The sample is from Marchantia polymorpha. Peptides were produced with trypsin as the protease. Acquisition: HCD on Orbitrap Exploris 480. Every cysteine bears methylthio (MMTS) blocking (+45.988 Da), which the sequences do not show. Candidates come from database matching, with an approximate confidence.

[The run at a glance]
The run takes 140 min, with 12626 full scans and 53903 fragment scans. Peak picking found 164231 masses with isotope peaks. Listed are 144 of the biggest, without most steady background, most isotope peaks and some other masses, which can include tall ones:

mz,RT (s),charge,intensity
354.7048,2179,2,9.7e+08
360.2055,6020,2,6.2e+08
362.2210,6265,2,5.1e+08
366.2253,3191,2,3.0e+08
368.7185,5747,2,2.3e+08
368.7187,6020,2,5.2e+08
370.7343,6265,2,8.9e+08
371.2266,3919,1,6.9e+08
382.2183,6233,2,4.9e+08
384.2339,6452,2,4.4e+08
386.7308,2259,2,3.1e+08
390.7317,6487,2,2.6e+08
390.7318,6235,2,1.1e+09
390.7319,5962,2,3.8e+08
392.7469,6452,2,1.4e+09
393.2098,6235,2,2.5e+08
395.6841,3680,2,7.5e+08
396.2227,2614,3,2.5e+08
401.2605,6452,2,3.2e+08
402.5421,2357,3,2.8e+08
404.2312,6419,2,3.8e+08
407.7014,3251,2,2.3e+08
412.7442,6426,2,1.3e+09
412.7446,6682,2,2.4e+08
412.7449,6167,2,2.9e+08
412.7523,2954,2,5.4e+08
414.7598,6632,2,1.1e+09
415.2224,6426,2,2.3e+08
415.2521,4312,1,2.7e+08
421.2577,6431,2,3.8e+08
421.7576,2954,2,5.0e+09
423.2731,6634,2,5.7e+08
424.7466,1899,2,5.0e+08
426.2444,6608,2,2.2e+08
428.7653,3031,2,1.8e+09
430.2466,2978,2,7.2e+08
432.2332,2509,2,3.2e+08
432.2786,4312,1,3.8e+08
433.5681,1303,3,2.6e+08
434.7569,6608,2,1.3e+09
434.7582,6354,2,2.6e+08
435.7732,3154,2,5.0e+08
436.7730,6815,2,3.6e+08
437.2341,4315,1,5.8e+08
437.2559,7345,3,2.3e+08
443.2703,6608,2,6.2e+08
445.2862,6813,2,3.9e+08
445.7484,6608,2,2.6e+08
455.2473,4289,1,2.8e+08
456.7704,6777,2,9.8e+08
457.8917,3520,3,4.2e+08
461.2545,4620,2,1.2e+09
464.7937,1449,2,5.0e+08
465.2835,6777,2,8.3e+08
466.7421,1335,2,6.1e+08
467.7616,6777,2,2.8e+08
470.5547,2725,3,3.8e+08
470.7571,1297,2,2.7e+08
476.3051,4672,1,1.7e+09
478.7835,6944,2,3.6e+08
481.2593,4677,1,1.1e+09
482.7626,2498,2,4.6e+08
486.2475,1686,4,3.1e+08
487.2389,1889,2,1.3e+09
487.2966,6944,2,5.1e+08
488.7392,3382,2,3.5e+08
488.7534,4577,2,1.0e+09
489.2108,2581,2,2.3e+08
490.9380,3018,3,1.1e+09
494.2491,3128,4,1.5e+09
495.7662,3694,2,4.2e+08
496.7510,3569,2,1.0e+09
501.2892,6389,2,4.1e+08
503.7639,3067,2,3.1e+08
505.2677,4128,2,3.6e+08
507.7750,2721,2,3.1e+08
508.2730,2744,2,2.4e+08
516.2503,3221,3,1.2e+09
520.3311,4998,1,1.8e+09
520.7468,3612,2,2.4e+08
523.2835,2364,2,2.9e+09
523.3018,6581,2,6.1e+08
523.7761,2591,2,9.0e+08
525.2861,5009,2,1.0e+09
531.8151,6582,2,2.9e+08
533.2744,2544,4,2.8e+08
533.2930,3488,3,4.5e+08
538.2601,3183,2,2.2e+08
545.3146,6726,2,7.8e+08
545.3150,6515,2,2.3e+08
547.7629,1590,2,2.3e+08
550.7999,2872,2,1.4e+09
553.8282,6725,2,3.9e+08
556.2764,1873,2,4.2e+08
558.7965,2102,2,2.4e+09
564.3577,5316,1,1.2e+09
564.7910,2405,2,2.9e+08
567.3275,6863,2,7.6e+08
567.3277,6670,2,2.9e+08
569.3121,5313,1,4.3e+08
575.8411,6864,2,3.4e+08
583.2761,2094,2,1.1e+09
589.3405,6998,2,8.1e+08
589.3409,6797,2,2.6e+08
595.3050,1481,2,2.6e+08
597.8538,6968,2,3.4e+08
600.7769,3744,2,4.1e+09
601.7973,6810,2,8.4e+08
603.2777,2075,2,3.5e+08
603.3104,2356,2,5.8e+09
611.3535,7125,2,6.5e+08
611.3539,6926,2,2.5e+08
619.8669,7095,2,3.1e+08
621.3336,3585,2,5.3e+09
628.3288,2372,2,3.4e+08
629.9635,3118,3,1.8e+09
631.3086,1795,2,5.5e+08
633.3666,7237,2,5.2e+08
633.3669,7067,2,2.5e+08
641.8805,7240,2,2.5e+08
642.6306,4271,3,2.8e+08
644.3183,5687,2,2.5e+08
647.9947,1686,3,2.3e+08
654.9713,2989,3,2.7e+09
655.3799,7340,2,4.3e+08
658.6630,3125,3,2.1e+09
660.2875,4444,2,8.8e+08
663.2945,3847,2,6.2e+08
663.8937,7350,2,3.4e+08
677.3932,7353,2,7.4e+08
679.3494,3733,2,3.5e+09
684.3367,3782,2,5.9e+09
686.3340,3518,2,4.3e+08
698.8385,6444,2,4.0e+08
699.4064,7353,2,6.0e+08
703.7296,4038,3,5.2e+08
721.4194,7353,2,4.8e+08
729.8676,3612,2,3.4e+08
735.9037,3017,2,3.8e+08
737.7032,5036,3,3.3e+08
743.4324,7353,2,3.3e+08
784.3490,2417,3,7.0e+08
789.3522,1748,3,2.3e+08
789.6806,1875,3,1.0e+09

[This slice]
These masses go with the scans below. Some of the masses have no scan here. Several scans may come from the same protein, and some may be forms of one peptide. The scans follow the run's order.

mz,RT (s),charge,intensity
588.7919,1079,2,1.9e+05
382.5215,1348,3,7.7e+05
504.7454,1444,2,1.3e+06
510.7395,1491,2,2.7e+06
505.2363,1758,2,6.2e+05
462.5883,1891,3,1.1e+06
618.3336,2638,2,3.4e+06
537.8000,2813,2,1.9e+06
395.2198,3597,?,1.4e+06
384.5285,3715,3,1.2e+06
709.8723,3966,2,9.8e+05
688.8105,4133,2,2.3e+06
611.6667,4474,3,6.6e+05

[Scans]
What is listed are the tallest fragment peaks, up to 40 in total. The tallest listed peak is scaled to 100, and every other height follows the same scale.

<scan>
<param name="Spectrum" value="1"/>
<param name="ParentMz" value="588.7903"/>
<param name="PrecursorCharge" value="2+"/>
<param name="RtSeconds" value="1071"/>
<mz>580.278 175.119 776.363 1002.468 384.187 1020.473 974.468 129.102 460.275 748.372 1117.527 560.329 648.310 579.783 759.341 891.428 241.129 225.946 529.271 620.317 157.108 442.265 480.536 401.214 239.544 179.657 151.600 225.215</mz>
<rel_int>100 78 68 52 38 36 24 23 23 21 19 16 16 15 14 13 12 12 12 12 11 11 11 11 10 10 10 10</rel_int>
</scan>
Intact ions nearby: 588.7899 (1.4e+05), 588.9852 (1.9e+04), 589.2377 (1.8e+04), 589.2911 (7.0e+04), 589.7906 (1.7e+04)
Assigned peaks: 157.108 y(1)-H2O; 175.119 y(1); 384.187 y(3)-NH3; 401.214 y(3); 529.271 y(4); 579.783 prec-H2O(2+); 580.278 prec-NH3(2+); 620.317 a(5); 648.310 b(5); 748.372 a(6); 759.341 b(6)-NH3; 776.363 b(6); 891.428 y(7); 974.468 a(8); 1002.468 b(8); 1020.473 y(8)
Likeliest peptide: REQAYQPER
Probability: 0.99
Lower-ranked matches: -
Protein: MI domain-containing protein (AXG93_960s1220, A0A176VG49)

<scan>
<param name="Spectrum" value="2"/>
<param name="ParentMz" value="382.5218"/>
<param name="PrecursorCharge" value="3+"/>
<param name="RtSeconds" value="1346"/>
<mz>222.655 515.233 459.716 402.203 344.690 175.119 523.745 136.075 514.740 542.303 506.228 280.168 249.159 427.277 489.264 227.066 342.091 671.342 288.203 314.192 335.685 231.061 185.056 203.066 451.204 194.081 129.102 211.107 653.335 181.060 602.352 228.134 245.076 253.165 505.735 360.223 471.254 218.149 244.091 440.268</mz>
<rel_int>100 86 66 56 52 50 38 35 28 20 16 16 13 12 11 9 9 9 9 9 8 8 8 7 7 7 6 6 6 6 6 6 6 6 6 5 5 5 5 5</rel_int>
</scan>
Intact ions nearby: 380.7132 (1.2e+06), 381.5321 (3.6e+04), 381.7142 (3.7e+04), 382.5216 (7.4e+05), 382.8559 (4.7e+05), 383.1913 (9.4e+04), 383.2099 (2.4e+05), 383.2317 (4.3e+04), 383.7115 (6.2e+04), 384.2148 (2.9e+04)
Assigned peaks: 175.119 y(1); 203.066 int(DD-CO); 211.107 b(2)-NH3; 222.655 y(3)(2+); 227.066 int(DE-H2O); 228.134 b(2); 231.061 int(DD); 244.091 int(QD); 245.076 int(DE); 280.168 y(4)(2+); 314.192 y(2)-NH3; 335.685 y(5)-H2O(2+); 344.690 y(5)(2+); 402.203 y(6)(2+); 427.277 y(3)-NH3; 451.204 y(7)-NH3(2+); 459.716 y(7)(2+); 514.740 y(8)-H2O(2+); 515.233 y(8)-NH3(2+); 523.745 y(8)(2+); 542.303 y(4)-NH3; 671.342 y(5)-NH3
Likeliest peptide: VQDDEDLRR
Probability: 0.99
Lower-ranked matches: -
Protein: MI domain-containing protein (AXG93_960s1220, A0A176VG49)

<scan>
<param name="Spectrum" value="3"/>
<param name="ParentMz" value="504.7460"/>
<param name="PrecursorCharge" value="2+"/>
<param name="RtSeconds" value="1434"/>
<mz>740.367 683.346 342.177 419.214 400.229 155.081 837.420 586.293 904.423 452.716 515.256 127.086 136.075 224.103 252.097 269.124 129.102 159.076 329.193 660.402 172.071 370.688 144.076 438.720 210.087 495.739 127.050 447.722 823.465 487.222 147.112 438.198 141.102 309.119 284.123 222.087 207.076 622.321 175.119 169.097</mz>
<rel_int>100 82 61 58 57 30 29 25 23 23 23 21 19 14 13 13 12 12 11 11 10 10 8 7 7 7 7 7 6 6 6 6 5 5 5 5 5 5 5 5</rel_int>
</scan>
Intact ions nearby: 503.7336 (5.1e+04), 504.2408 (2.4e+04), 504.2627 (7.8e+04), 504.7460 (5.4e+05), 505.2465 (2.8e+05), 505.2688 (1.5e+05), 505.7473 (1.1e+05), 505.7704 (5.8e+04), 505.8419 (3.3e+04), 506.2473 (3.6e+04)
Assigned peaks: 127.086 int(GP-CO); 141.102 int(PA-CO); 144.076 a(2); 155.081 int(GP); 169.097 int(PA); 172.071 b(2); 175.119 y(1); 252.097 b(3)-NH3; 269.124 b(3); 284.123 int(PAD); 309.119 b(4)-NH3; 329.193 y(3); 342.177 y(7)(2+); 370.688 y(8)(2+); 400.229 y(4); 419.214 y(9)(2+); 438.198 int(PGPAD); 438.720 y(10)-H2O(2+); 447.722 y(10)(2+); 495.739 prec-H2O(2+); 515.256 y(5); 586.293 y(6); 683.346 y(7); 740.367 y(8); 837.420 y(9)
Likeliest peptide: NGPGPADAGPR
Probability: 0.99
Lower-ranked matches: -
Protein: MI domain-containing protein (AXG93_960s1220, A0A176VG49)

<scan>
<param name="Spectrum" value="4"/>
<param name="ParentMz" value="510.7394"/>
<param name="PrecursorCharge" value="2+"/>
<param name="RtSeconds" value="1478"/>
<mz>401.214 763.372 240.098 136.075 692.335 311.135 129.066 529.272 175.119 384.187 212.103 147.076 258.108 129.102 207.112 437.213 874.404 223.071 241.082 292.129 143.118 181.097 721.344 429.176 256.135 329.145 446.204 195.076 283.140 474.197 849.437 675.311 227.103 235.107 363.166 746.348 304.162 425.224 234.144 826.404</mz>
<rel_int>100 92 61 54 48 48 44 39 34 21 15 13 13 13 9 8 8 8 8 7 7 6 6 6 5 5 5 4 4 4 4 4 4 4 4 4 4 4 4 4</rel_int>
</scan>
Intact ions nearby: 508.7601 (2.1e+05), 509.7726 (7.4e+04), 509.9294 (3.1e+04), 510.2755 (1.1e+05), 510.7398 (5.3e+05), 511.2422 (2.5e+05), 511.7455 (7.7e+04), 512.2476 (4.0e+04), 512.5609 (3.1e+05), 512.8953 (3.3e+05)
Against scan 1, the neutral mass is about 156.10 Da lighter. Shared peaks include that scan's y(1), y(3) and y(4).
Assigned peaks: 136.075 Imm-Y; 175.119 y(1); 207.112 int(AY-CO); 227.103 int(PE); 235.107 int(AY); 240.098 b(2)-H2O; 241.082 b(2)-NH3; 256.135 y(4)-H2O(2+); 258.108 b(2); 292.129 int(YQ); 304.162 y(2); 311.135 b(3)-H2O; 329.145 b(3); 363.166 int(QAY); 384.187 y(3)-NH3; 401.214 y(3); 437.213 y(7)-H2O(2+); 474.197 b(4)-H2O; 529.272 y(4); 675.311 y(5)-NH3; 692.335 y(5); 746.348 y(6)-NH3; 763.372 y(6); 874.404 y(7)-NH3
Likeliest peptide: EQAYQPER
Probability: 0.99
Lower-ranked matches: -
Protein: MI domain-containing protein (AXG93_960s1220, A0A176VG49)

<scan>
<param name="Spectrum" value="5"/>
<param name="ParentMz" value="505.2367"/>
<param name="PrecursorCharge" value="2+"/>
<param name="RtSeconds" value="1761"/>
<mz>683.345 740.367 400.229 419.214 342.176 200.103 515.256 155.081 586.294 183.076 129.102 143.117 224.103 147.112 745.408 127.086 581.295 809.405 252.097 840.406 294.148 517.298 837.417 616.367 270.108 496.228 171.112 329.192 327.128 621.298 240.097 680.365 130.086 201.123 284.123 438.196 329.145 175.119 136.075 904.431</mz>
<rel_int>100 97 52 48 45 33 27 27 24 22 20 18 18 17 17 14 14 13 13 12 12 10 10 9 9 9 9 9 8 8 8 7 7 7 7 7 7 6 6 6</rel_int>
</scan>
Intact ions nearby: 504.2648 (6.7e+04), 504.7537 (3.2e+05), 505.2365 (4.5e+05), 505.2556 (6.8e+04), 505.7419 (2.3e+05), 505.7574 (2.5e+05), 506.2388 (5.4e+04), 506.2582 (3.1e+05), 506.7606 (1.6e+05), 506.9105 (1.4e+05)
Relative to scan 3, this peptide measures about 0.98 Da heavier. Recurring here: that scan's y(4), y(5), y(6), y(7), y(7)(2+), y(8), y(9) and y(9)(2+). Shifted by that mass: that scan's b(3) to 270.108.
Assigned peaks: 127.086 int(GP-CO); 155.081 int(GP); 175.119 y(1); 252.097 b(3)-H2O; 270.108 b(3); 284.123 int(PAD); 327.128 b(4); 329.192 y(3); 342.176 y(7)(2+); 400.229 y(4); 419.214 y(9)(2+); 438.196 int(PGPAD); 496.228 prec-H2O(2+); 515.256 y(5); 586.294 y(6); 683.345 y(7); 740.367 y(8); 837.417 y(9)
Likeliest peptide: N[+0.9840]GPGPADAGPR
Probability: 0.98
Lower-ranked matches: -
Protein: MI domain-containing protein (AXG93_960s1220, A0A176VG49)

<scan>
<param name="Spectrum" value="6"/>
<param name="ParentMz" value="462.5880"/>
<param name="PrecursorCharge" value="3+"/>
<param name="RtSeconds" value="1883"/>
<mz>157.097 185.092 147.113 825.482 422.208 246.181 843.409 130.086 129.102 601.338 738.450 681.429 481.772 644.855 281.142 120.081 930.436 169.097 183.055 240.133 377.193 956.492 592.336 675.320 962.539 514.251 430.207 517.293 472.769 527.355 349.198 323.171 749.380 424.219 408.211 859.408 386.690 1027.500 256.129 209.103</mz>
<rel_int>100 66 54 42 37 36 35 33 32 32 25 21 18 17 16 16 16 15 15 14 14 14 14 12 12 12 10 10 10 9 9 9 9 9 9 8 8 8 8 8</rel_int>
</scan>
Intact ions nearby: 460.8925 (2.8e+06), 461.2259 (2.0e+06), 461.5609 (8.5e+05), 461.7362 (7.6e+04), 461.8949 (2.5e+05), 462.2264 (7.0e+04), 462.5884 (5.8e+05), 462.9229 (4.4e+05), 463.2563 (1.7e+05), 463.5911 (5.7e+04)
Assigned peaks: 129.102 y(1)-H2O; 130.086 y(1)-NH3; 147.113 y(1); 157.097 a(2); 169.097 int(PA); 185.092 b(2); 209.103 int(AH); 240.133 int(PAA); 246.181 y(2); 256.129 int(SPA); 281.142 b(6)(2+); 323.171 int(PGPA); 377.193 int(PAAH); 424.219 b(5); 430.207 b(10)(2+); 472.769 y(10)-H2O(2+); 481.772 y(10)(2+); 514.251 b(12)(2+); 517.293 y(11)(2+); 527.355 y(5); 592.336 y(13)-H2O(2+); 601.338 y(13)(2+); 644.855 y(14)(2+); 681.429 y(7); 738.450 y(8); 825.482 y(9); 859.408 b(10); 962.539 y(10); 1027.500 b(12)
Likeliest peptide: PSPAAHSGPGPAIVK
Probability: 0.99
Lower-ranked matches: -
Protein: MI domain-containing protein (AXG93_960s1220, A0A176VG49)

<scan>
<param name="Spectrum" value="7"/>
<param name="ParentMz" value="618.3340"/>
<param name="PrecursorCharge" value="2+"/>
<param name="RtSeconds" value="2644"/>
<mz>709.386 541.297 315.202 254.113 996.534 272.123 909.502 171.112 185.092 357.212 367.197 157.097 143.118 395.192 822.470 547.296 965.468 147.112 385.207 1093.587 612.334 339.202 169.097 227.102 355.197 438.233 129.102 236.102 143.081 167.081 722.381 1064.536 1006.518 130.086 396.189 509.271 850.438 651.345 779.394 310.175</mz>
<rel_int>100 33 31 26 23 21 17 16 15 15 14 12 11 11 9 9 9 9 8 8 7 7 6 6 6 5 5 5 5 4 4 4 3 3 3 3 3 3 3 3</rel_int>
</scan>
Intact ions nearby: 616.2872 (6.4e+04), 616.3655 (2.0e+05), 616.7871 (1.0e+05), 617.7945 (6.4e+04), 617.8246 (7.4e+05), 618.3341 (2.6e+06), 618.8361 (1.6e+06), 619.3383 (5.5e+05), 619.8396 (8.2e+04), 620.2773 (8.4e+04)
Assigned peaks: 129.102 y(1)-H2O; 130.086 y(1)-NH3; 143.081 b(2); 147.112 y(1); 157.097 int(PS-CO); 167.081 int(PS-H2O); 169.097 int(AP); 185.092 int(PS); 227.102 int(PE); 254.113 int(PSS-H2O); 272.123 int(PSS); 315.202 y(3); 355.197 y(7)(2+); 395.192 int(PAPE); 396.189 b(5)-H2O; 509.271 b(6)-H2O; 541.297 y(5); 547.296 y(11)(2+); 612.334 y(6); 709.386 y(7); 822.470 y(8); 909.502 y(9); 996.534 y(10); 1093.587 y(11)
Likeliest peptide: AAPSSLPAPEPAK
Probability: 0.99
Lower-ranked matches: -
Protein: MI domain-containing protein (AXG93_960s1220, A0A176VG49)
Likely co-fragmented peptide: VAVDQANVQYK (2+), giving 171.112 b(2); 310.175 y(2); 385.207 b(4); 438.233 y(3); 651.345 y(5); 722.381 y(6); 850.438 y(7); 965.468 y(8); 1064.536 y(9)

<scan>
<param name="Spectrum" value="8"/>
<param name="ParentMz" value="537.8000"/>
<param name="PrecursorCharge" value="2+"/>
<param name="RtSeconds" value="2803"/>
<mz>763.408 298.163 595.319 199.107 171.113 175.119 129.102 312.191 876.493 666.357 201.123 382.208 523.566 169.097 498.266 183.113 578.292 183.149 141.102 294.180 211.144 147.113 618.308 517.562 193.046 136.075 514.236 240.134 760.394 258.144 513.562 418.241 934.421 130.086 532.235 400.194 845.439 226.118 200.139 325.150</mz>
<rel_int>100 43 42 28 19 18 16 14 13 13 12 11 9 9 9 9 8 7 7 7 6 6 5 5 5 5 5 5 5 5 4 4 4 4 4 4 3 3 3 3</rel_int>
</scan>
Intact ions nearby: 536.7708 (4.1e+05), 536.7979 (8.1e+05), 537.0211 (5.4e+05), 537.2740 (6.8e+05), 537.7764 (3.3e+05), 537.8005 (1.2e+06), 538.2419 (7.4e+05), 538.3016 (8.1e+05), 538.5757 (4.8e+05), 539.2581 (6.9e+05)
Assigned peaks: 141.102 int(PA-CO); 169.097 int(PA); 171.113 a(2); 175.119 y(1); 183.149 int(PL-CO); 199.107 b(2); 211.144 int(PL); 294.180 b(3)-H2O; 298.163 y(5)(2+); 312.191 b(3); 382.208 y(7)(2+); 498.266 y(4); 578.292 y(5)-NH3; 595.319 y(5); 666.357 y(6); 763.408 y(7); 876.493 y(8)
Likeliest peptide: TPLPAPPPER
Probability: 0.99
Lower-ranked matches: -
Protein: MI domain-containing protein (AXG93_960s1220, A0A176VG49)

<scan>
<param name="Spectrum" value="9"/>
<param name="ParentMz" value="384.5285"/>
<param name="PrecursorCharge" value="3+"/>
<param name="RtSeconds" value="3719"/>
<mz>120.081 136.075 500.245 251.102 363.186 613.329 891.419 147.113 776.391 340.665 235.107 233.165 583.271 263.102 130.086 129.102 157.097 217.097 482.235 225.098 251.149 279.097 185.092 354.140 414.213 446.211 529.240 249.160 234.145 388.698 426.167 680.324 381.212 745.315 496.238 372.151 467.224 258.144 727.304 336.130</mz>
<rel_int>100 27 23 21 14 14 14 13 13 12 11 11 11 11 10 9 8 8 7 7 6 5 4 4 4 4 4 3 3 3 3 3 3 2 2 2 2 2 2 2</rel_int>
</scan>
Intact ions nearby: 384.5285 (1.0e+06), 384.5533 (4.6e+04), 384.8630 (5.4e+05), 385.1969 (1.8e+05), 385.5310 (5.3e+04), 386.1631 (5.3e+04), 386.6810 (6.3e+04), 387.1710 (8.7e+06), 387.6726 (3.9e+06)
Assigned peaks: 120.081 Imm-F; 129.102 y(1)-H2O; 130.086 y(1)-NH3; 136.075 Imm-Y; 147.113 y(1); 225.098 int(HS); 233.165 a(2); 235.107 int(FD-CO); 251.102 int(DY-CO); 251.149 int(LH); 258.144 y(2)-H2O; 263.102 int(FD); 279.097 int(DY); 336.130 int(HSE-H2O); 354.140 int(HSE); 363.186 y(3); 388.698 y(6)(2+); 414.213 int(YLH); 426.167 int(FDY); 446.211 y(7)(2+); 467.224 int(LHSE); 482.235 y(4)-H2O; 500.245 y(4); 529.240 int(DYLH); 613.329 y(5); 776.391 y(6); 891.419 y(7)
Likeliest peptide: LFDYLHSEK
Probability: 0.99
Lower-ranked matches: -
Protein: MI domain-containing protein (AXG93_960s1220, A0A176VG49)

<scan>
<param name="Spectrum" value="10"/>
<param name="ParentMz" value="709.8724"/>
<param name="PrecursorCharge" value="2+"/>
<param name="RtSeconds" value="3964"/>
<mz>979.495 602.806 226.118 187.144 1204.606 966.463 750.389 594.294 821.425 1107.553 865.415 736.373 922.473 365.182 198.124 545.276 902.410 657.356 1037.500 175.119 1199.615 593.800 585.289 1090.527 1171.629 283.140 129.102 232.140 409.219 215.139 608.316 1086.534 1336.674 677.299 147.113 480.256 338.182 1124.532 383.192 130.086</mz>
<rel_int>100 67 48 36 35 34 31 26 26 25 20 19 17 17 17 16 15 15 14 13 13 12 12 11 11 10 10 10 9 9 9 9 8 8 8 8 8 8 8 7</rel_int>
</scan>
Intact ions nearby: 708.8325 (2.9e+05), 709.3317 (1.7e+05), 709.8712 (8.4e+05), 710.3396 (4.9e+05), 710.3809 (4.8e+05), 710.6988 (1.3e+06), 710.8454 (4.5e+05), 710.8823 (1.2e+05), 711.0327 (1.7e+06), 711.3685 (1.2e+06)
Assigned peaks: 175.119 y(1); 187.144 a(2); 198.124 int(PQ-CO); 215.139 b(2); 226.118 int(PQ); 232.140 y(2); 283.140 int(PQG); 545.276 y(11)-H2O(2+); 593.800 y(12)-H2O(2+); 594.294 y(12)-NH3(2+); 602.806 y(12)(2+); 750.389 y(7); 821.425 y(8); 922.473 y(9); 979.495 y(10); 1090.527 y(11)-NH3; 1107.553 y(11); 1204.606 y(12)
Likeliest peptide: TLPQGTAGNSFLGR
Probability: 0.99
Lower-ranked matches: -
Protein: MI domain-containing protein (AXG93_960s1220, A0A176VG49)

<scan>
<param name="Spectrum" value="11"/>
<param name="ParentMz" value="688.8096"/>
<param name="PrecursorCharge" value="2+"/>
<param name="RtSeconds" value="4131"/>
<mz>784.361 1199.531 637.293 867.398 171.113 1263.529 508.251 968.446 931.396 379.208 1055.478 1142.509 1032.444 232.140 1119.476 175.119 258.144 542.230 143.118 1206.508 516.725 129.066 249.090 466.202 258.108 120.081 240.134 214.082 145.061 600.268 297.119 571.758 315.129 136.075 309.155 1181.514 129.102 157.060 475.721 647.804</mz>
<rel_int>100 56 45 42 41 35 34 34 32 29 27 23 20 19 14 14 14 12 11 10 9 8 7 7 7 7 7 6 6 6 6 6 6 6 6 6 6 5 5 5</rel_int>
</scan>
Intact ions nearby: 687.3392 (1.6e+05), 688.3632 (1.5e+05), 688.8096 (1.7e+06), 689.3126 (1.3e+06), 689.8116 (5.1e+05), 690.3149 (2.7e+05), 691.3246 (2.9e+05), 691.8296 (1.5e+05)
Assigned peaks: 120.081 Imm-F; 143.118 a(2); 145.061 int(GS); 171.113 b(2); 175.119 y(1); 232.140 y(2); 240.134 b(3)-H2O; 249.090 int(TM[+15.9949]); 258.144 b(3); 379.208 y(3); 466.202 y(7)(2+); 508.251 y(4); 516.725 y(8)(2+); 637.293 y(5); 784.361 y(6); 867.398 y(7)-CH4SO; 931.396 y(7); 968.446 y(8)-CH4SO; 1032.444 y(8); 1055.478 y(9)-CH4SO; 1119.476 y(9); 1142.509 y(10)-CH4SO; 1199.531 y(11)-CH4SO; 1206.508 y(10); 1263.529 y(11)
Likeliest peptide: IGSSTM[+15.9949]FEEFGR
Probability: 0.99
Lower-ranked matches: -
Protein: MI domain-containing protein (AXG93_960s1220, A0A176VG49)

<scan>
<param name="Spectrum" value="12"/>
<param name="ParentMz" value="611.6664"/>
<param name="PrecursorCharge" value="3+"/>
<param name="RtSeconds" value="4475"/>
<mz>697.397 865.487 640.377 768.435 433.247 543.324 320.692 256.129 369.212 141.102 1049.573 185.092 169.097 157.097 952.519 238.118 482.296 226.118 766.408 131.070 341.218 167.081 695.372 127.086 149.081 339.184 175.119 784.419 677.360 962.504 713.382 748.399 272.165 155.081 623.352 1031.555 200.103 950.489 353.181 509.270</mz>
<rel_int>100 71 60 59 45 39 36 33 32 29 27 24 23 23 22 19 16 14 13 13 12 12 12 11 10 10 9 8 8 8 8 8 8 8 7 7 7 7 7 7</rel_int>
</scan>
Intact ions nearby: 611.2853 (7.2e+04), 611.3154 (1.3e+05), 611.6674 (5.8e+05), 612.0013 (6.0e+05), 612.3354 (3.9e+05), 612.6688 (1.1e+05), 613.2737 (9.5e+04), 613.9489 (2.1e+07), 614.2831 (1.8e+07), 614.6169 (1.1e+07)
Assigned peaks: 127.086 int(GP-CO); 141.102 int(AP-CO); 155.081 int(GP); 157.097 a(2); 167.081 b(2)-H2O; 169.097 int(AP); 175.119 y(1); 185.092 b(2); 226.118 int(PAG); 238.118 b(3)-H2O; 256.129 b(3); 272.165 y(5)(2+); 320.692 y(6)(2+); 341.218 a(4); 353.181 int(APSP); 369.212 b(4); 433.247 y(9)(2+); 482.296 b(5); 543.324 y(5); 623.352 y(6)-NH3; 640.377 y(6); 695.372 b(8)-H2O; 697.397 y(7); 713.382 b(8); 766.408 b(9)-H2O; 768.435 y(8); 784.419 b(9); 865.487 y(9); 950.489 b(11)-H2O; 952.519 y(10); 1031.555 y(11)-H2O; 1049.573 y(11)
Likeliest peptide: PSALLGSSAPSPAGPPSALR
Probability: 0.99
Lower-ranked matches: -
Protein: MI domain-containing protein (AXG93_960s1220, A0A176VG49)

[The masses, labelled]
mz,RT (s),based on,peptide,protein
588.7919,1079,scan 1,REQAYQPER,MI domain-containing protein (A0A176VG49)
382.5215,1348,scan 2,VQDDEDLRR,MI domain-containing protein (A0A176VG49)
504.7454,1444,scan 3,NGPGPADAGPR,MI domain-containing protein (A0A176VG49)
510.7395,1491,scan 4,EQAYQPER,MI domain-containing protein (A0A176VG49)
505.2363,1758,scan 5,N[+0.9840]GPGPADAGPR,MI domain-containing protein (A0A176VG49)
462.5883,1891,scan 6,PSPAAHSGPGPAIVK,MI domain-containing protein (A0A176VG49)
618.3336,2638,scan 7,AAPSSLPAPEPAK,MI domain-containing protein (A0A176VG49)
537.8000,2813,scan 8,TPLPAPPPER,MI domain-containing protein (A0A176VG49)
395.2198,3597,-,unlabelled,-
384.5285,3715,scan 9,LFDYLHSEK,MI domain-containing protein (A0A176VG49)
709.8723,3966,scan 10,TLPQGTAGNSFLGR,MI domain-containing protein (A0A176VG49)
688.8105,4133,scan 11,IGSSTM[+15.9949]FEEFGR,MI domain-containing protein (A0A176VG49)
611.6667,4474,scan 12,PSALLGSSAPSPAGPPSALR,MI domain-containing protein (A0A176VG49)

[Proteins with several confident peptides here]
- Scans 1, 2, 3, 4, 5, 6, 7, 8, 9, 10, 11 and 12: 11 peptides of MI domain-containing protein (AXG93_960s1220, A0A176VG49). These scans cover residues 131-151, 164-173, 213-227, 600-657, 736-744 and 801-809 of its 890 residues.